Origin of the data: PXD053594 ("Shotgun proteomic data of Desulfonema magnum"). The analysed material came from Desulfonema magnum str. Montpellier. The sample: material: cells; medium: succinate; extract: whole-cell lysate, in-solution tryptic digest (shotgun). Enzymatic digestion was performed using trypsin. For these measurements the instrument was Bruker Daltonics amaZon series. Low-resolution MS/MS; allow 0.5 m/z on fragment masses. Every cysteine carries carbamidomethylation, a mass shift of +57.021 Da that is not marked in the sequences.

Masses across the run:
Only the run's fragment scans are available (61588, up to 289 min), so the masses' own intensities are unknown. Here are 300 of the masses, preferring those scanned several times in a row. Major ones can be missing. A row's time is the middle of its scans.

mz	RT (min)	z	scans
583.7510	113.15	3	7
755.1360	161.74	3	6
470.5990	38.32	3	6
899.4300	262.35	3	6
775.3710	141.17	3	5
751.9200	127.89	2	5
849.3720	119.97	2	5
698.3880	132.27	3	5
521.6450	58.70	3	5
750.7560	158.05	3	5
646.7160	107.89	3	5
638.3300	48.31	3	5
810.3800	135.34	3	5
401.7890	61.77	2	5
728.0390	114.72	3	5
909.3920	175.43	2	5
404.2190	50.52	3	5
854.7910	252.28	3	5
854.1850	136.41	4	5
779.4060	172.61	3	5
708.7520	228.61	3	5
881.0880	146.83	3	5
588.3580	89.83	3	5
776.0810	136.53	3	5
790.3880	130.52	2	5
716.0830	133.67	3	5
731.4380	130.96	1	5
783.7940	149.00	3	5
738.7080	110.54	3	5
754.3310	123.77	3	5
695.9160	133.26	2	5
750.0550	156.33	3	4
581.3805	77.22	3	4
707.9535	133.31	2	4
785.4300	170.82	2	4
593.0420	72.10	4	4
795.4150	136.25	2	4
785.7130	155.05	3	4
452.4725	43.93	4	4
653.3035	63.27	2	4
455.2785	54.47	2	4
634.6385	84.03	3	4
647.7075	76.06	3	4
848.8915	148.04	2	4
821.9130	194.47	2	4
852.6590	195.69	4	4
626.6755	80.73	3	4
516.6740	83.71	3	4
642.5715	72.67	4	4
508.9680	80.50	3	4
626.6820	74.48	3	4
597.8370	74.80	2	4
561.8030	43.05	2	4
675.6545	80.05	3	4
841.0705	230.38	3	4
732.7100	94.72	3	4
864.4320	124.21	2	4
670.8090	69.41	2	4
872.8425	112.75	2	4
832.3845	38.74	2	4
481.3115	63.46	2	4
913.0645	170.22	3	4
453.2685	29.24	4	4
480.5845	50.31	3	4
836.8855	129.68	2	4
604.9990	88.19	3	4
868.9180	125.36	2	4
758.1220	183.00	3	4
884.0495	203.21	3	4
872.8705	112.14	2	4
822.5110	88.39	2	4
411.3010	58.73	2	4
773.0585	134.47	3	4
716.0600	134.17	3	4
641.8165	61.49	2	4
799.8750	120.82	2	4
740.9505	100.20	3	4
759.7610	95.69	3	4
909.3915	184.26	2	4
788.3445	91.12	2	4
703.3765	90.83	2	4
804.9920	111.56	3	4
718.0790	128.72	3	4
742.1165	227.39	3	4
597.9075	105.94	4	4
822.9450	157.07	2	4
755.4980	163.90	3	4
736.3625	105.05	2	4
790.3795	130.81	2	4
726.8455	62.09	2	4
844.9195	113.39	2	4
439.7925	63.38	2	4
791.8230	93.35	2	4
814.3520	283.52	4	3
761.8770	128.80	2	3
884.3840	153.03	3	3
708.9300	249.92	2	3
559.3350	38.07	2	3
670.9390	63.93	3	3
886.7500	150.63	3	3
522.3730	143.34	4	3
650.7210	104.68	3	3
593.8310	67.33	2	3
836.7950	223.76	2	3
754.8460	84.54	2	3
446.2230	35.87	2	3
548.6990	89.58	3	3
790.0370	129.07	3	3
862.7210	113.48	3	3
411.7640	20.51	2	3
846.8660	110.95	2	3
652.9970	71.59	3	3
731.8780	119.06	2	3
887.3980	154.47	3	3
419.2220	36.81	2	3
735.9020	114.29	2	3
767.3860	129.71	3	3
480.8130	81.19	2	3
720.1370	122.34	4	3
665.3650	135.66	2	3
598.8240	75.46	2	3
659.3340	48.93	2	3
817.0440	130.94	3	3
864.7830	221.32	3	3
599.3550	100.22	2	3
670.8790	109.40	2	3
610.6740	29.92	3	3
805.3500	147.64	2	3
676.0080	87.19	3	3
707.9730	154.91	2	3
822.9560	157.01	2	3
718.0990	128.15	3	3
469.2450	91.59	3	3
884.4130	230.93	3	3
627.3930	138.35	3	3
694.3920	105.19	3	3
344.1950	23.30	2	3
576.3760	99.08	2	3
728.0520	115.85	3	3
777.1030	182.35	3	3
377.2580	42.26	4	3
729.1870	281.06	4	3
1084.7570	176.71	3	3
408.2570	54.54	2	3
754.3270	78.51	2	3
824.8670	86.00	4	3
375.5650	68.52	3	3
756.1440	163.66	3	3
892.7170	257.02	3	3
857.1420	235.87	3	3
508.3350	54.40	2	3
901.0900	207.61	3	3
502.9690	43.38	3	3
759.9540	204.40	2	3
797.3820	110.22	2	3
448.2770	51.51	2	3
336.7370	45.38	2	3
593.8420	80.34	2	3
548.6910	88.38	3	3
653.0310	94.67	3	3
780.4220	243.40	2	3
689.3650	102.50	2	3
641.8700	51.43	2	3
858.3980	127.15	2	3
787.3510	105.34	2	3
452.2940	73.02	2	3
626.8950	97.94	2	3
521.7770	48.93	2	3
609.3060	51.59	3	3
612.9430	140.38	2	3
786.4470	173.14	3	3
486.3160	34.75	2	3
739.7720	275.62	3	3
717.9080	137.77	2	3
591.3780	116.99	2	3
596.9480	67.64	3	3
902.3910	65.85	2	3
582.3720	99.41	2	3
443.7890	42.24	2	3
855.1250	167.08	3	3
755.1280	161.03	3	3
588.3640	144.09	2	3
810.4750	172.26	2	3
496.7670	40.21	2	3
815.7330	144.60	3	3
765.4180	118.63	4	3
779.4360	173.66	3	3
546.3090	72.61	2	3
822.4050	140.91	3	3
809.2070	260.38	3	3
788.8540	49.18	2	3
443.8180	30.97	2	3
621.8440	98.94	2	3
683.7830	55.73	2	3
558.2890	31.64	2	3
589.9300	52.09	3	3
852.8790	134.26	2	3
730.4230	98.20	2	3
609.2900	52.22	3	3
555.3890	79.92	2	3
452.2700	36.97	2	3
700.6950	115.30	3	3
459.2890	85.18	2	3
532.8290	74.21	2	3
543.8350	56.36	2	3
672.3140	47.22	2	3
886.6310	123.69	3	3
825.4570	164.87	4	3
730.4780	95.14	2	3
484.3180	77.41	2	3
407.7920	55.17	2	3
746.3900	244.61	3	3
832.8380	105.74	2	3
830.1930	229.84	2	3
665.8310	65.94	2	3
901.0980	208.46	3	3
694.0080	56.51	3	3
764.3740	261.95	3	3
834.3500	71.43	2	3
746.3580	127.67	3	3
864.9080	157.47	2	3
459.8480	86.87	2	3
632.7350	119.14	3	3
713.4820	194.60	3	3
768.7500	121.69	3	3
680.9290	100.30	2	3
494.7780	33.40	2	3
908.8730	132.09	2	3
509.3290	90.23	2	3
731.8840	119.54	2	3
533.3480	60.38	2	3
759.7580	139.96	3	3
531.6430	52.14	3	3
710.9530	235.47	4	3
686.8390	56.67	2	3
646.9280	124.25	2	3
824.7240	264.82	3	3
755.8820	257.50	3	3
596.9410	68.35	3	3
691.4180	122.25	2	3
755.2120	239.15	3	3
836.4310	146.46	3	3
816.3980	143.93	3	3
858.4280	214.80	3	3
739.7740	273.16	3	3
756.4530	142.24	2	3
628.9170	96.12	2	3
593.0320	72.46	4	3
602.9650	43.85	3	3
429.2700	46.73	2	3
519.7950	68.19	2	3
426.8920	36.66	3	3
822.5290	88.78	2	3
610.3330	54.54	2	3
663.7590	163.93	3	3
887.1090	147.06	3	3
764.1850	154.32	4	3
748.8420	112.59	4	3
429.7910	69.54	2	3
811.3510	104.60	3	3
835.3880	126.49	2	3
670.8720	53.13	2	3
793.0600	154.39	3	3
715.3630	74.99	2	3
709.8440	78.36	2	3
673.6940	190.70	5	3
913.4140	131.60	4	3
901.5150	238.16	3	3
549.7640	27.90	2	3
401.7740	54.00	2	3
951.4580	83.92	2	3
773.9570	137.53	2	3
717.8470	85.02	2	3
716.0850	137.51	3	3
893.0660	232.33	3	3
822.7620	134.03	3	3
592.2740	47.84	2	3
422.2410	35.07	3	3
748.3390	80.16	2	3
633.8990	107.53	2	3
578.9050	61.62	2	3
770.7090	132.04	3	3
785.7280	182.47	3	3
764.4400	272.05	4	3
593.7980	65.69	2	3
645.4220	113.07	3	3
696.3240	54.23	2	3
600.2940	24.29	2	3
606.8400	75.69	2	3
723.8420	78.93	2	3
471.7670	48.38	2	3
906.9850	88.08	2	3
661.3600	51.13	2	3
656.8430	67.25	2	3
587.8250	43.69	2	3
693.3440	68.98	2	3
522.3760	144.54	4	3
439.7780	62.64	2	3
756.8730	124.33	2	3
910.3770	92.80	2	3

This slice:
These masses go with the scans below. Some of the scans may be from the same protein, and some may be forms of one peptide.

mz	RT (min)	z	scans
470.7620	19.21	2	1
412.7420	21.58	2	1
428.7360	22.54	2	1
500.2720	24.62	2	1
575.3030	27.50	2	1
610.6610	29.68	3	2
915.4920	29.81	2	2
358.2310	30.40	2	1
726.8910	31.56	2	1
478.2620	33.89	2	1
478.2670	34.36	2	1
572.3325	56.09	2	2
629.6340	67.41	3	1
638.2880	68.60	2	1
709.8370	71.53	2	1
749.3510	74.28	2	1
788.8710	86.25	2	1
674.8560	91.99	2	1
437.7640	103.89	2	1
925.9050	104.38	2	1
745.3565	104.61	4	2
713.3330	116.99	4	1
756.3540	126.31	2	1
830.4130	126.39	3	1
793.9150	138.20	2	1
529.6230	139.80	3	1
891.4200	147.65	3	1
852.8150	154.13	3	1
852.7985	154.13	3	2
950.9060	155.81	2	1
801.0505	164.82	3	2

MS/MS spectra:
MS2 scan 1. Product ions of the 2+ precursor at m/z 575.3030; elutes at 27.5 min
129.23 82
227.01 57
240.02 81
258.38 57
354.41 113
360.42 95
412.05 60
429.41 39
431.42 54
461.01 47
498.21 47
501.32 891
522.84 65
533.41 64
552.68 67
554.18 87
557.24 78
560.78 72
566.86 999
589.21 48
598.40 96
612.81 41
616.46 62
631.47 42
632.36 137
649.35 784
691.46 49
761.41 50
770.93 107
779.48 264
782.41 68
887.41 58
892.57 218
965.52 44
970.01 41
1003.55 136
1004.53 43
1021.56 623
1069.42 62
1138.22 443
Peaks accounted for:
501.32,y5
616.46,y6
779.48,y7
892.57,y8
1021.56,y9
649.35,b5
1003.55,b9
129.23,y1-H2O
598.40,y6-H2O
761.41,y7-H2O
354.41,b3-NH3
631.47,b5-H2O
632.36,b5-NH3
Peptide: KEIYDAGPEK
Estimated confidence: 0.99

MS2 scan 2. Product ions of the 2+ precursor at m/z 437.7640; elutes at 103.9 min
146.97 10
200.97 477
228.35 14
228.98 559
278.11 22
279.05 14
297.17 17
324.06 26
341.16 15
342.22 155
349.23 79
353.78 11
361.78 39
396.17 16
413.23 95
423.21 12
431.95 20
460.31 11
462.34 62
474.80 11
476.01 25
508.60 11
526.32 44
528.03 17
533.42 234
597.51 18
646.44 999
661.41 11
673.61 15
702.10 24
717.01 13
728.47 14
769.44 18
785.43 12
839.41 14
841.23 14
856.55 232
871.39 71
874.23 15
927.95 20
Peaks accounted for:
278.11,y2
349.23,y3
462.34,y4
533.42,y5
646.44,y6
228.98,b2
342.22,b3
413.23,b4
526.32,b5
728.47,b7
200.97,a2
Peptide: DILAIAMK
Estimated confidence: 0.99

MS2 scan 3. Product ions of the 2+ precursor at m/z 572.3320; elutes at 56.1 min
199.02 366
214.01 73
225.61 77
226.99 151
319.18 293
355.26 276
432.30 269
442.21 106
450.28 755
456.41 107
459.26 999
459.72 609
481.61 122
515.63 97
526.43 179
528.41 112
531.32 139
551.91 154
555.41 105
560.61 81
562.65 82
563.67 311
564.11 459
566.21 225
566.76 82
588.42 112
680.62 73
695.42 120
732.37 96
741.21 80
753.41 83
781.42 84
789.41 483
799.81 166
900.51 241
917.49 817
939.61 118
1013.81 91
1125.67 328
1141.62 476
Peaks accounted for:
319.18,y3
432.30,y4
531.32,y5
732.37,y7
789.41,y8
917.49,y9
459.26,y9^2
355.26,b3
526.43,b5
900.51,y9-NH3
450.28,y9-H2O^2
695.42,b7-NH3
563.67,prec-H2O^2
Peptide: LIQGNSVLGDK
Estimated confidence: 0.99

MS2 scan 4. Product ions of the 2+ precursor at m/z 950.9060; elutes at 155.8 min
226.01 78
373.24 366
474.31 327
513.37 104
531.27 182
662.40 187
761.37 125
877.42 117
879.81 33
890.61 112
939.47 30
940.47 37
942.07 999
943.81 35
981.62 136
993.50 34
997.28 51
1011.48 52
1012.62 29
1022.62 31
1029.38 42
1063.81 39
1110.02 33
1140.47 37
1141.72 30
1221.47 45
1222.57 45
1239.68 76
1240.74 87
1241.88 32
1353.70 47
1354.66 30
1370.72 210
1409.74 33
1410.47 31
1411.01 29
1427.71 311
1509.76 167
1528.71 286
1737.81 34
Peaks accounted for:
373.24,y3
474.31,y4
531.27,y5
761.37,y7
890.61,y8
940.47,b7
1011.48,b8
1140.47,b9
1370.72,b11
1427.71,b12
1528.71,b13
877.42,b15^2
513.37,y5-H2O
993.50,b8-H2O
1353.70,b11-NH3
1409.74,b12-H2O
662.40,y6 or b5
942.07,prec-H2O^2
1012.62,b8+i
1354.66,b11-NH3+i
Peptide: TWNMEMFAEVMGTPKE
Estimated confidence: 0.99

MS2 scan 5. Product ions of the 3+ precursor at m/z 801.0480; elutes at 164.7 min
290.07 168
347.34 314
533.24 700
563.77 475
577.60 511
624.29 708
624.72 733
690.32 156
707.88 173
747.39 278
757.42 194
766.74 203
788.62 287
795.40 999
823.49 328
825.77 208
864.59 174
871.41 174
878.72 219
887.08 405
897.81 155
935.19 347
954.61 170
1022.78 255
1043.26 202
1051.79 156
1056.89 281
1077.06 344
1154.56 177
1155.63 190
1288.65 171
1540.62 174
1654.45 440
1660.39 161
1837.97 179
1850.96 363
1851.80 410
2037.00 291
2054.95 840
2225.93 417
Peaks accounted for:
290.07,y2
347.34,y3
533.24,y4
747.39,y6
624.72,y11^2
887.08,y15^2
757.42,b7
871.41,b8
1154.56,b10
577.60,b10^2
690.32,b13^2
878.72,b16^2
935.19,b17^2
2054.95,b18
1056.89,b19^2
1850.96,b17-H2O
2037.00,b18-H2O
795.40,prec-H2O^3
1851.80,b17-H2O+i
Peptide: AGNICIQNPWPGAFQTIWGDR
Estimated confidence: 0.90

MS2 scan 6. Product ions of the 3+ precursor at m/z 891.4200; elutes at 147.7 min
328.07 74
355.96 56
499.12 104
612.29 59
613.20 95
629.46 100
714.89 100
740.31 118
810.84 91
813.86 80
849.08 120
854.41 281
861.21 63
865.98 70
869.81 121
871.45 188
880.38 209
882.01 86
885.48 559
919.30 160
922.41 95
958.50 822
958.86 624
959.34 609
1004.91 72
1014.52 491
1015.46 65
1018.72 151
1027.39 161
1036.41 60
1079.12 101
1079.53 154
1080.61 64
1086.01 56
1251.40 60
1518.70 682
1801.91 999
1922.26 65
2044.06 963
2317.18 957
Peaks accounted for:
1018.72,y8
1518.70,y13
1801.91,y15
958.50,y16^2
2044.06,y17
1079.53,y18^2
2317.18,y19
810.84,y20^3
849.08,y21^3
629.46,b6
871.45,b8
499.12,b5-NH3
612.29,b6-NH3
740.31,b7-NH3
854.41,b8-NH3
869.81,b16-H2O^2
885.48,prec-H2O^3
Peptide: AGNICIQNPWPGAFQTIWGDRDR
Estimated confidence: 0.90

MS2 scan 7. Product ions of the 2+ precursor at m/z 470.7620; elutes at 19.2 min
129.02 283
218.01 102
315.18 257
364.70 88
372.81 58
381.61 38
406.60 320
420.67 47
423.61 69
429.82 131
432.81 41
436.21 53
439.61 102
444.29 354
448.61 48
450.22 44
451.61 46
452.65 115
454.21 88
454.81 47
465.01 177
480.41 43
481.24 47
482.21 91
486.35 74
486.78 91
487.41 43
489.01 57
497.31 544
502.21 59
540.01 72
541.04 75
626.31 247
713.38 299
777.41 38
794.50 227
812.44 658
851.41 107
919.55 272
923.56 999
Peaks accounted for:
218.01,y2
315.18,y3
444.29,y4
713.38,y7
812.44,y8
406.60,y8^2
497.31,b5
626.31,b6
794.50,b8
480.41,b5-NH3
777.41,b8-NH3
Peptide: KVGPDEPAK
Estimated confidence: 0.99

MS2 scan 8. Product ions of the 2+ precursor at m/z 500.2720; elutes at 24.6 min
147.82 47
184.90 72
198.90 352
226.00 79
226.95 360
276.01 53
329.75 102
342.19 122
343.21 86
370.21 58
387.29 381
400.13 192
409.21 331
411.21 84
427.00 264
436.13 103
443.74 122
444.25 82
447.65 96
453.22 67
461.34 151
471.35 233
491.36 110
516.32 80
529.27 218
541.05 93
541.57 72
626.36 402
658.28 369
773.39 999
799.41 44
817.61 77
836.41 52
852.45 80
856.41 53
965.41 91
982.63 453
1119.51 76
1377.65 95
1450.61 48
Peaks accounted for:
276.01,y2
529.27,y4
658.28,y5
329.75,y5^2
773.39,y6
387.29,y6^2
443.74,y7^2
342.19,b3
471.35,b4
852.45,b7
427.00,b7^2
453.22,b4-H2O
491.36,prec-H2O^2
Peptide: IIDERPKE
Estimated confidence: 0.99

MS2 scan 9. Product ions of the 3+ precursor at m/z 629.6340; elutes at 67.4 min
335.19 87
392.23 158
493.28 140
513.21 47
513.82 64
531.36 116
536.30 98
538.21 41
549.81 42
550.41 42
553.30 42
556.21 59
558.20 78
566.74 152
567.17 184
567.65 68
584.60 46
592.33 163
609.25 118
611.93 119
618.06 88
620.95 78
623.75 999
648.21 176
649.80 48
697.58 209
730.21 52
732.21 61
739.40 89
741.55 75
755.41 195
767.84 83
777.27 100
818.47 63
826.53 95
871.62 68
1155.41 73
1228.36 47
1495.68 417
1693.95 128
Peaks accounted for:
335.19,y3
392.23,y4
493.28,y5
592.33,y6
755.41,y7
826.53,y8
609.25,y12^2
531.36,b10^2
567.17,b11^2
648.21,b12^2
697.58,b13^2
1495.68,b14
777.27,b15^2
553.30,b5-NH3
739.40,b14-H2O^2
767.84,b15-H2O^2
818.47,b16-H2O^2
623.75,prec-H2O^3
Peptide: GCQHSTGGYLAYVTGTSK
Estimated confidence: 0.90

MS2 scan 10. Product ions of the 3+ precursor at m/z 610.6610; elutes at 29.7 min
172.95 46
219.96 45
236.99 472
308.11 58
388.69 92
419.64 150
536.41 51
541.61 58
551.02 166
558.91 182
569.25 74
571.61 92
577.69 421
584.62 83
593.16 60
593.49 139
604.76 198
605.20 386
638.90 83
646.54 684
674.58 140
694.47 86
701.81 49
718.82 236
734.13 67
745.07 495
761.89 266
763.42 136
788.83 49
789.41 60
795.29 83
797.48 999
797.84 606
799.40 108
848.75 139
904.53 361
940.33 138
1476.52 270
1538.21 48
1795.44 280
Peaks accounted for:
536.41,y4
593.49,y5
694.47,y6
904.53,y8
646.54,y12^2
718.82,y14^2
761.89,y15^2
797.48,y16^2
577.69,y17^3
236.99,b2
308.11,b3
569.25,b12^2
789.41,y7-H2O
638.90,b14-H2O^2
604.76,prec-H2O^3
Peptide: VHASSGTTGKPITGPYTR
Estimated confidence: 0.99

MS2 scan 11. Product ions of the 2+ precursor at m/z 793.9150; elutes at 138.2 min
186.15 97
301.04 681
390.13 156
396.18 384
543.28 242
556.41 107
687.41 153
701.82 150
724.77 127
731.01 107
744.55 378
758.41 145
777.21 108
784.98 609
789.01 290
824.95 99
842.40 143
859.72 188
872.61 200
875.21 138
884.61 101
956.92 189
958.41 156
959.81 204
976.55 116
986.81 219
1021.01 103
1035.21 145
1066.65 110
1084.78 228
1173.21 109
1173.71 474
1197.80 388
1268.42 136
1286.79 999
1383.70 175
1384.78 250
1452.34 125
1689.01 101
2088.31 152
Peaks accounted for:
390.13,y4
1173.71,y10
1286.79,y11
301.04,b2
543.28,b4
842.40,b6
1084.78,b8
1197.80,b9
1383.70,b11
186.15,y2-H2O
396.18,b3-H2O
1066.65,b8-H2O
784.98,prec-H2O^2
Peptide: HYIEWIEIIADGK
Estimated confidence: 0.99

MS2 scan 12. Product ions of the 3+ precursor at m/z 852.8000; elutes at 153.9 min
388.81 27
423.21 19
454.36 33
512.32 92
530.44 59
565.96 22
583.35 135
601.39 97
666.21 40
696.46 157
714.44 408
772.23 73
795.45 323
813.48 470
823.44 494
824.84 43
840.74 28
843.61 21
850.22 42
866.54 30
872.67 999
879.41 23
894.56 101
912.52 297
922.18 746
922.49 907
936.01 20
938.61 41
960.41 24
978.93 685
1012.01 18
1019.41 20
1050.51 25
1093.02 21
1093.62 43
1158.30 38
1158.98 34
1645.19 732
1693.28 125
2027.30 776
Peaks accounted for:
512.32,y4
583.35,y5
823.44,y16^2
872.67,y17^2
922.49,y18^2
978.93,y19^2
2027.30,y20
1093.02,y22^2
772.23,y23^3
530.44,b5
601.39,b6
714.44,b7
813.48,b8
912.52,b9
696.46,b7-H2O
795.45,b8-H2O
894.56,b9-H2O
Peptide: EIESAALVVPEVAEAAVVPVAHDIK
Estimated confidence: 0.90

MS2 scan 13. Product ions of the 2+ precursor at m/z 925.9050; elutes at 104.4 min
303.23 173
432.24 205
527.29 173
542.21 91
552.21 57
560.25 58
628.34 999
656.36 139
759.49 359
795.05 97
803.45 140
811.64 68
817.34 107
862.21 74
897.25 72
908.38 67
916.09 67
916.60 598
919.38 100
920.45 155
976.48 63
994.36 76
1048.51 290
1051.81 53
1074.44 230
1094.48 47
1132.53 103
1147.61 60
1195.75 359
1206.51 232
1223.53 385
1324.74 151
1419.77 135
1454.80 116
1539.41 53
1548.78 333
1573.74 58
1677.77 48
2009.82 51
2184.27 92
Peaks accounted for:
303.23,y2
432.24,y3
628.34,y5
759.49,y6
919.38,y7
1048.51,y8
1195.75,y9
1324.74,y10
527.29,b4
656.36,b5
803.45,b6
1223.53,b9
1419.77,b11
1548.78,b12
1074.44,b8-H2O
1206.51,b9-NH3
916.60,prec-H2O^2
Peptide: PWNEEFECMPVEQR
Estimated confidence: 0.99

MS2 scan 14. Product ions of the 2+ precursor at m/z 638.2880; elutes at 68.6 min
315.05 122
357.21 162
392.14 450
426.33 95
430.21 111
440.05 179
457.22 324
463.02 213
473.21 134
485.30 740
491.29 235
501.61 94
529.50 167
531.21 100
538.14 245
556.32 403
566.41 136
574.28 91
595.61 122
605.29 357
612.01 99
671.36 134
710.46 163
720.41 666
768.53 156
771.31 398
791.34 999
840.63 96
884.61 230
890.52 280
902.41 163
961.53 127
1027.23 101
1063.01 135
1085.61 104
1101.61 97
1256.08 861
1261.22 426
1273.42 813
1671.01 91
Peaks accounted for:
392.14,y3
491.29,y4
605.29,y5
720.41,y6
791.34,y7
890.52,y8
961.53,y9
574.28,y10^2
315.05,b3
485.30,b5
556.32,b6
671.36,b7
884.61,b9
1101.61,b11
473.21,y4-H2O
457.22,a5
Peptide: AGWAVADNVCGR
Estimated confidence: 0.99

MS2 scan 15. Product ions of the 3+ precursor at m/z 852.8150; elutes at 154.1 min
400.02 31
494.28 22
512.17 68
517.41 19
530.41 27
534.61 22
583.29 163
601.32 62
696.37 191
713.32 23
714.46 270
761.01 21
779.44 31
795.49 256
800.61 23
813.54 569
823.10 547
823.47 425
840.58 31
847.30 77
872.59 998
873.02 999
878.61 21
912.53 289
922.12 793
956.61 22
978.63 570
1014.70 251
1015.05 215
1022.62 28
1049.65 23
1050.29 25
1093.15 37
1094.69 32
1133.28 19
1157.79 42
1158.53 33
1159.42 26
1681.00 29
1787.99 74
Same precursor as scan 12 and at about the same time. Shared peaks include scan 12's b8, b9, y5, y16^2, y17^2, y18^2, y19^2 and y22^2.
Peaks accounted for:
583.29,y5
779.44,y7
878.61,y8
823.10,y16^2
872.59,y17^2
922.12,y18^2
978.63,y19^2
1049.65,y21^2
1093.15,y22^2
1157.79,y23^2
530.41,b5
601.32,b6
714.46,b7
813.54,b8
912.53,b9
494.28,y4-H2O
696.37,b7-H2O
795.49,b8-H2O
Peptide: EIESAALVVPEVAEAAVVPVAHDIK
Estimated confidence: 0.99

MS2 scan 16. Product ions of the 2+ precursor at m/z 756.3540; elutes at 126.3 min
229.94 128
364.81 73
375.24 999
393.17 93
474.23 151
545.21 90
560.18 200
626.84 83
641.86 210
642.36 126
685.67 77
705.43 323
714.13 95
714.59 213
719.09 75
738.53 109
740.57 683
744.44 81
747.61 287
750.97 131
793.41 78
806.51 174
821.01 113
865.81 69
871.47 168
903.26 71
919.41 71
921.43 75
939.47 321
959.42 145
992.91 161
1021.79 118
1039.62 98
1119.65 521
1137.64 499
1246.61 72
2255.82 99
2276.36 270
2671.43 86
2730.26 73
Peaks accounted for:
375.24,y3
474.23,y4
545.21,y5
705.43,y6
1119.65,y10
560.18,y10^2
641.86,y11^2
229.94,b2
393.17,b3
1137.64,b10
939.47,a8
747.61,prec-H2O^2
Peptide: DNYPFGLCAVPMK
Estimated confidence: 0.99

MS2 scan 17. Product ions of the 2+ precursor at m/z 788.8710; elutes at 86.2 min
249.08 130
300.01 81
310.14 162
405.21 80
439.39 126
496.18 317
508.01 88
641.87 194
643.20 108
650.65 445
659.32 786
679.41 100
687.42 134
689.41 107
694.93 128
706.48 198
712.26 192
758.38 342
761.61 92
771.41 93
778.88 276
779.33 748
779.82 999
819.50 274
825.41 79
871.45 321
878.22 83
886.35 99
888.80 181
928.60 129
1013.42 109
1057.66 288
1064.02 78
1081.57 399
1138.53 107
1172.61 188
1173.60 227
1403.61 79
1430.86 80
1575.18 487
Peaks accounted for:
310.14,y2
439.39,y3
496.18,y4
659.32,y5
758.38,y6
871.45,y7
1057.66,y9
1172.61,y10
650.65,y11^2
405.21,b3
706.48,b6
819.50,b7
1081.57,b9
1138.53,b10
1430.86,b12
641.87,y11-H2O^2
689.41,b6-NH3
249.08,a2
779.82,prec-H2O^2
Peptide: YIQDGEIVYGEYK
Estimated confidence: 0.99

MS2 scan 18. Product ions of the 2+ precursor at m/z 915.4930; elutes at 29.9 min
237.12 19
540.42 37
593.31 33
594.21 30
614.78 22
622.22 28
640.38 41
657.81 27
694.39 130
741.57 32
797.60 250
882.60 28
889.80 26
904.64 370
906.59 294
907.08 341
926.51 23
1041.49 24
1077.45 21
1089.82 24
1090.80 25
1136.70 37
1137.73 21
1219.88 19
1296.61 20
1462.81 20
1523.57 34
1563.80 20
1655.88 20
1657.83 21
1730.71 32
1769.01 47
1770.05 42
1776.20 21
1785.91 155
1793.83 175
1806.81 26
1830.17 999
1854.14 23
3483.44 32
Same neutral mass as scan 10, in a different charge state and at about the same time. Recurring here: scan 10's b2, y5, y6, y8 and y16^2.
Peaks accounted for:
593.31,y5
694.39,y6
904.64,y8
1089.82,y10
797.60,y16^2
1730.71,y17
237.12,b2
640.38,b7
741.57,b8
926.51,b10
1136.70,b12
1655.88,b17
622.22,b7-H2O
1219.88,b13-H2O
906.59,prec-H2O^2
1137.73,b12+i
Peptide: VHASSGTTGKPITGPYTR
Estimated confidence: 0.90

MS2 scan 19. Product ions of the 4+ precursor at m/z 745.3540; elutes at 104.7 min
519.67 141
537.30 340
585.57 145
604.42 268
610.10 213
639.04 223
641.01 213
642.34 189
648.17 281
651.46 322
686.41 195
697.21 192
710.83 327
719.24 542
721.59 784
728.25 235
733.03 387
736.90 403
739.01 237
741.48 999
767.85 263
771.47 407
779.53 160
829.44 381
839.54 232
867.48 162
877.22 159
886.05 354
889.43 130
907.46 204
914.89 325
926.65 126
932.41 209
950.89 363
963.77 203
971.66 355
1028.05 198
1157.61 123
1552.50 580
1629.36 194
Peaks accounted for:
651.46,y6
721.59,y13^2
771.47,y14^2
886.05,y16^2
914.89,y17^2
610.10,y17^3
971.66,y18^2
950.89,y26^3
779.53,b7
907.46,b8
719.24,b13^2
641.01,b17^3
686.41,b18^3
867.48,b24^3
889.43,b8-H2O
537.30,y5 or b5
Peptide: KGFGFIEQEDGNDVFVHHSAINASGFR
Estimated confidence: 0.99

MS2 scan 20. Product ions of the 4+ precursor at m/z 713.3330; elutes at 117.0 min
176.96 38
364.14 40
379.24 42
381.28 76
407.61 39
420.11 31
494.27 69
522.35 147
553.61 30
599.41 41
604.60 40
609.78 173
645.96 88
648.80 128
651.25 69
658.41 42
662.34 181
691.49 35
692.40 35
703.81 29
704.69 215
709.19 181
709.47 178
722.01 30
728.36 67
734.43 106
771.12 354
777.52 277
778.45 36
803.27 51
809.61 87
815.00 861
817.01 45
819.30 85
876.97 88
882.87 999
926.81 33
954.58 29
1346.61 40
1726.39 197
Peaks accounted for:
379.24,y3
722.01,y13^2
691.49,y19^3
777.52,y21^3
815.00,y22^3
882.87,y24^3
522.35,b5
704.69,b13^2
176.96,a2
381.28,a4
494.27,a5
648.80,y12^2 or y18^3
734.43,y20^3 or b20^3
771.12,y14^2 or y21-H2O^3
876.97,y16-H2O^2 or y24-H2O^3
709.19,prec-H2O^4
Peptide: GFGFIEQEDGNDVFVHHSAINASGFR
Estimated confidence: 0.90

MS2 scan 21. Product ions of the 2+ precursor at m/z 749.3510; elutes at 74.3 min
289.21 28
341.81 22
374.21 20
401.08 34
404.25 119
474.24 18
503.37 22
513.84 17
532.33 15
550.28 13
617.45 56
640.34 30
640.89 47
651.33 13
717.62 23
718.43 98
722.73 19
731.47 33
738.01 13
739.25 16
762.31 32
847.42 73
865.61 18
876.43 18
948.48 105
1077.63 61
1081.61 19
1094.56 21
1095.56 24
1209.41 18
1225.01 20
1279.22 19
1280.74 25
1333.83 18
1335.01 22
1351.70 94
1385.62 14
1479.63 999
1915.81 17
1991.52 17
Peaks accounted for:
289.21,y3
404.25,y4
503.37,y5
718.43,y7
847.42,y8
948.48,y9
640.34,y12^2
550.28,b5
651.33,b6
1094.56,b10
1280.74,b12
1351.70,b13
532.33,b5-H2O
762.31,b7-H2O
876.43,b8-H2O
1077.63,b10-NH3
Peptide: SMSLMTENTVDAAK
Estimated confidence: 0.99

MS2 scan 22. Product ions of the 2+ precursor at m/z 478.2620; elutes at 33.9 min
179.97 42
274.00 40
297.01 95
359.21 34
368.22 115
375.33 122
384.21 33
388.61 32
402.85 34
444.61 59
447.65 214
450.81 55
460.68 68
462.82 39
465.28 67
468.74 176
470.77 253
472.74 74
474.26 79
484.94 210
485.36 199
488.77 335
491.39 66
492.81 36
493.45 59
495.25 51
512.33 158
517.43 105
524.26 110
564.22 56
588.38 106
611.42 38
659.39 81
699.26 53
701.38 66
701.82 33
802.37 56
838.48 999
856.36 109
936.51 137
Peaks accounted for:
375.33,y3
474.26,y4
588.38,y5
659.39,y6
297.01,b4
368.22,b5
838.48,b9
465.28,b6-NH3
564.22,b7-NH3
Peptide: GPAAANVTRV
Estimated confidence: 0.99

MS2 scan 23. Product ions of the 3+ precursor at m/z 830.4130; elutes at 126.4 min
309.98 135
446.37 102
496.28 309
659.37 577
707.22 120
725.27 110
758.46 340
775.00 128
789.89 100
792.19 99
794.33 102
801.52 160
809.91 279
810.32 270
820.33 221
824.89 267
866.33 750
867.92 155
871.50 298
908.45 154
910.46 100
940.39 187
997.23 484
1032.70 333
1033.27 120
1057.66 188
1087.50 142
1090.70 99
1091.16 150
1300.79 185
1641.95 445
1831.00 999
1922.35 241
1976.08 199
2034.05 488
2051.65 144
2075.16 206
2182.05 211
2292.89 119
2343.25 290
Relative to scan 17, this peptide measures about 912.49 Da heavier. The peaks in common include that scan's y4, y5, y6, y7 and y9. Moved by the same mass: that scan's b12 to 2343.25 (b20 here).
Peaks accounted for:
496.28,y4
659.37,y5
758.46,y6
871.50,y7
1057.66,y9
707.22,y12^2
910.46,y15^2
2034.05,y17
809.91,b14^2
866.33,b15^2
1831.00,b16
997.23,b17^2
1090.70,b19^2
2343.25,b20
1976.08,b17-H2O
1300.79,y11 or b11-NH3
Peptide: NPMIITDKYIQDGEIVYGEYK
Estimated confidence: 0.99

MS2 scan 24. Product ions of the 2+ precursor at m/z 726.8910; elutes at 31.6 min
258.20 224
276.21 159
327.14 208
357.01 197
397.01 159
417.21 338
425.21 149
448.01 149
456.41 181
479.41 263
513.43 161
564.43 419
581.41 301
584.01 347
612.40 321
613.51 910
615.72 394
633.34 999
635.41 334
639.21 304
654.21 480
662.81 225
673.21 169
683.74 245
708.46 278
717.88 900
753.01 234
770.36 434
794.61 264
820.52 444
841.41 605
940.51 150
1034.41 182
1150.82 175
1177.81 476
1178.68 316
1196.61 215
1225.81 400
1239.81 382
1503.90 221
Peaks accounted for:
276.21,y2
633.34,y5
770.36,y6
841.41,y7
940.51,y8
1225.81,y11
613.51,y11^2
327.14,b3
513.43,b5
612.40,b6
820.52,b8
258.20,y2-H2O
717.88,prec-H2O^2
Peptide: VKVGEVAHPMEEK
Estimated confidence: 0.99

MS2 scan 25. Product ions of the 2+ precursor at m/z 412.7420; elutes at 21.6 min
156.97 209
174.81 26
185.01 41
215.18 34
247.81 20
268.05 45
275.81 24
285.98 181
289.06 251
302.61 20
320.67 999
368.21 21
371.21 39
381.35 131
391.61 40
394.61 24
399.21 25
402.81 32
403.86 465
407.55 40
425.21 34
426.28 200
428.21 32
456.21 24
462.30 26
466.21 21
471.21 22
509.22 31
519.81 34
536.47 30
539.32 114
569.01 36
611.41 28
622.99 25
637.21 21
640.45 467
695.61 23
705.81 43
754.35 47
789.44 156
Peaks accounted for:
289.06,y2
426.28,y3
539.32,y4
640.45,y5
320.67,y5^2
185.01,b2
285.98,b3
399.21,b4
536.47,b5
268.05,b3-H2O
381.35,b4-H2O
156.97,a2 or y1-H2O
403.86,prec-H2O^2
Peptide: AITLHNR
Estimated confidence: 0.95

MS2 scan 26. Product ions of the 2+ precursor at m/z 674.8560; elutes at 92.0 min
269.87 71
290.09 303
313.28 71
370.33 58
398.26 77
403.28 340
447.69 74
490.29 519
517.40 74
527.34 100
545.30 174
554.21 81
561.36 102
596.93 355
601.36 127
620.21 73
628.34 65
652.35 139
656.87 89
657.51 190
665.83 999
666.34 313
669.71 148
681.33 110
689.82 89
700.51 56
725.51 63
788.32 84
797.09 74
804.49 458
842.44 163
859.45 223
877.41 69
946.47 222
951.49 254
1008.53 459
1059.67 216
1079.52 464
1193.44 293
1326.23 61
Peaks accounted for:
290.09,y2
403.28,y3
490.29,y4
561.36,y5
804.49,y7
951.49,y8
1008.53,y9
1079.52,y10
596.93,y11^2
398.26,b5
545.30,b6
788.32,b8
859.45,b9
946.47,b10
1059.67,b11
527.34,b6-H2O
842.44,b9-NH3
313.28,a4
370.33,a5
517.40,a6
665.83,prec-H2O^2
Peptide: GVIAGFENASLDR
Estimated confidence: 0.99

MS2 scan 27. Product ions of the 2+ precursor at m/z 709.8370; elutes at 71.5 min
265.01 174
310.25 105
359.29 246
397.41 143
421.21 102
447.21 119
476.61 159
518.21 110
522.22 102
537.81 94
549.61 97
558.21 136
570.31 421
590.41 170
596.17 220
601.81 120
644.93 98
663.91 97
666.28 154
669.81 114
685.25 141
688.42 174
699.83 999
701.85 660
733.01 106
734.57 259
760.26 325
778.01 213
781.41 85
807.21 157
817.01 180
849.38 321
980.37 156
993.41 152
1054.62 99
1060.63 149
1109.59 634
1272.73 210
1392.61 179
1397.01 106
Peaks accounted for:
310.25,y2
570.31,y4
685.25,y5
1060.63,y8
359.29,b3
522.22,b4
734.57,b6
849.38,b7
980.37,b8
1109.59,b9
1272.73,b10
421.21,y3-H2O
Peptide: RSDYLVDMEYK
Estimated confidence: 0.99

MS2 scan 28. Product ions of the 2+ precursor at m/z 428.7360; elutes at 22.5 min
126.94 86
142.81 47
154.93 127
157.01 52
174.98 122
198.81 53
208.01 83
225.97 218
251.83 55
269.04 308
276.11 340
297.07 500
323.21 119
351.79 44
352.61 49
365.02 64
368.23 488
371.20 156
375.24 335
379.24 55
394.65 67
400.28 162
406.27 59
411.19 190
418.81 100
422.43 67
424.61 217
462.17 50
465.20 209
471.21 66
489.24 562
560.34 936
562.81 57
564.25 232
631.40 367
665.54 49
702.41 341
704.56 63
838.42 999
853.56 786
Compared with scan 22, the neutral mass is about 99.05 Da lighter. Shared peaks include scan 22's b4 and b5. Moved by the same mass: scan 22's y3 to 276.11 (y2 here), y4 to 375.24 (y3 here), y5 to 489.24 (y4 here), y6 to 560.34 (y5 here).
Peaks accounted for:
174.98,y1
276.11,y2
375.24,y3
489.24,y4
560.34,y5
631.40,y6
702.41,y7
351.79,y7^2
400.28,y8^2
154.93,b2
225.97,b3
297.07,b4
368.23,b5
157.01,y1-H2O
471.21,y4-H2O
208.01,b3-H2O
465.20,b6-NH3
564.25,b7-NH3
126.94,a2
Peptide: GPAAANVTR
Estimated confidence: 0.99

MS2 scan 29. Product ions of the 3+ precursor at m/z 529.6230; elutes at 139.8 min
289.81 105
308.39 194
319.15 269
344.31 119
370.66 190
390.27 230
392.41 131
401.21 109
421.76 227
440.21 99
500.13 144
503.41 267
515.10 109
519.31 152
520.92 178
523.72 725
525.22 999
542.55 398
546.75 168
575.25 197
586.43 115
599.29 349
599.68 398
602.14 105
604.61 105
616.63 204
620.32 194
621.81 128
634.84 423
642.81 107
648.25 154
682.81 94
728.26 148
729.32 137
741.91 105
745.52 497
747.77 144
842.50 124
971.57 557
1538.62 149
Peaks accounted for:
319.15,y3
390.27,y4
503.41,y5
745.52,y7
842.50,b6
421.76,b6^2
971.57,b7
542.55,b8^2
599.68,b9^2
634.84,b10^2
523.72,prec-H2O^3
Peptide: HYIEWIEIIADGK
Estimated confidence: 0.99

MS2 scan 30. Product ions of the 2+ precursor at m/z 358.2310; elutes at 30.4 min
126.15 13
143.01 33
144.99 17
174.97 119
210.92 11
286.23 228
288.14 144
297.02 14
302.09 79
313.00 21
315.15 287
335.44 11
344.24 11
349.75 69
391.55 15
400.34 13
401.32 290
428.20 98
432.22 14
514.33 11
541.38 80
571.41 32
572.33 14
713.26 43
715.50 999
Peaks accounted for:
174.97,y1
288.14,y2
401.32,y3
571.41,y5
286.23,y5^2
144.99,b2
315.15,b4
428.20,b5
541.38,b6
572.33,y5+i
Peptide: SGIGIIR
Estimated confidence: 0.90

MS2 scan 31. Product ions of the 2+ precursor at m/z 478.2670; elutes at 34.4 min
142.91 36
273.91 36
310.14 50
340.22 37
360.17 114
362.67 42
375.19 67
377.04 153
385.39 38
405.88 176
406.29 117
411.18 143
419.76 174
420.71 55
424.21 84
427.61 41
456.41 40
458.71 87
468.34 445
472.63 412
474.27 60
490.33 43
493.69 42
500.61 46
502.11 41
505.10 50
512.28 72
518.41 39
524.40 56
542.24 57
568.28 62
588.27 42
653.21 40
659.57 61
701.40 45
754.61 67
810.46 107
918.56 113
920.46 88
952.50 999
The same precursor as scan 22 and at about the same time. Shared peaks include scan 22's y3, y4 and y5.
Peaks accounted for:
375.19,y3
474.27,y4
588.27,y5
419.76,b9^2
456.41,y4-H2O
340.22,a5
810.46,a9
Peptide: GPAAANVTRV
Estimated confidence: 0.90

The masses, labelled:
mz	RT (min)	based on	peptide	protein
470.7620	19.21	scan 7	KVGPDEPAK	acsA1
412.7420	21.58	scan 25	AITLHNR	Cyclic nucleotide-binding domain-containing protein (A0A975GTT1)
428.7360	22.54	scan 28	GPAAANVTR	cspA4
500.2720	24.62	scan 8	IIDERPKE	Phenylacetate-coenzyme A ligase (A0A975BPV6)
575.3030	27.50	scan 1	KEIYDAGPEK	Phenylacetate-coenzyme A ligase (A0A975BPV6)
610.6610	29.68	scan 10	VHASSGTTGKPITGPYTR	Phenylacetate-coenzyme A ligase (A0A975BPV6)
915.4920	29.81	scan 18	VHASSGTTGKPITGPYTR	Phenylacetate-coenzyme A ligase (A0A975BPV6)
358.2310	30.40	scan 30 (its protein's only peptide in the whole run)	SGIGIIR	CGGC domain-containing protein (A0A975BV46) (rests on one peptide)
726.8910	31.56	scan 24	VKVGEVAHPMEEK	dfx
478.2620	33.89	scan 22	GPAAANVTRV	cspA4
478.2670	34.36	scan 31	GPAAANVTRV	cspA4
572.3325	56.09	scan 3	LIQGNSVLGDK	Cyclic nucleotide-binding domain-containing protein (A0A975GTT1)
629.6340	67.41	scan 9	GCQHSTGGYLAYVTGTSK	acsA1
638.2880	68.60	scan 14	AGWAVADNVCGR	FAD-dependent pyridine nucleotide-disulfide oxidoreductase (A0A975GNI0)
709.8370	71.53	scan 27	RSDYLVDMEYK	Rubrerythrin domain-containing protein (A0A975BQ45)
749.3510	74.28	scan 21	SMSLMTENTVDAAK	dfx
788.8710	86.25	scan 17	YIQDGEIVYGEYK	oah
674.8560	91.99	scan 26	GVIAGFENASLDR	oah
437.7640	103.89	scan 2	DILAIAMK	Rubrerythrin domain-containing protein (A0A975BQ45)
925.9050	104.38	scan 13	PWNEEFECMPVEQR	Phenylacetate-coenzyme A ligase (A0A975BPV6)
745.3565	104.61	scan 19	KGFGFIEQEDGNDVFVHHSAINASGFR	cspA4
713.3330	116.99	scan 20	GFGFIEQEDGNDVFVHHSAINASGFR	cspA4
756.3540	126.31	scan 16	DNYPFGLCAVPMK	Phenylacetate-coenzyme A ligase (A0A975BPV6)
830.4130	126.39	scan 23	NPMIITDKYIQDGEIVYGEYK	oah
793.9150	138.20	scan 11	HYIEWIEIIADGK	dfx
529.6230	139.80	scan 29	HYIEWIEIIADGK	dfx
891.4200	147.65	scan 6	AGNICIQNPWPGAFQTIWGDRDR	acsA1
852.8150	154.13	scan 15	EIESAALVVPEVAEAAVVPVAHDIK	acsA1
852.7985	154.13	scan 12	EIESAALVVPEVAEAAVVPVAHDIK	acsA1
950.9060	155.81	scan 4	TWNMEMFAEVMGTPKE	oah
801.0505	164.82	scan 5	AGNICIQNPWPGAFQTIWGDR	acsA1

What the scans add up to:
- Scans 1, 8, 10, 13, 16 and 18: 5 peptides of Phenylacetate-coenzyme A ligase (dnm_055680, A0A975BPV6). These scans cover residues 2-15, 70-82, 87-104, 377-386 and 426-433 of its 433 residues.
- Scans 2 and 27: 2 peptides of Rubrerythrin domain-containing protein (dnm_056420, A0A975BQ45). These scans cover residues 79-89 and 96-103 of its 155 residues.
- Scans 3 and 25: 2 peptides of Cyclic nucleotide-binding domain-containing protein (dnm_094140, A0A975GTT1). These scans cover residues 67-73 and 111-121 of its 147 residues.
- Scans 4, 17, 23 and 26: 4 peptides of 6-oxocyclohex-1-ene-1-carbonyl-CoA hydratase (oah, A0A975BRH0). These scans cover residues 74-86, 237-257 and 366-381 of its 381 residues.
- Scans 5, 6, 7, 9, 12 and 15: 5 peptides of Acetate--CoA ligase (acsA1, A0A975BJM0). These scans cover residues 294-311, 387-395, 483-505 and 563-587 of its 677 residues.
- Scans 11, 21, 24 and 29: 3 peptides of Desulfoferrodoxin (dfx, A0A975BW55). These scans cover residues 33-46 and 62-87 of its 124 residues.
- Scans 19, 20, 22, 28 and 31: 4 peptides of Major cold shock protein (cspA4, A0A975GVI8). These scans cover residues 13-39 and 57-66 of its 66 residues.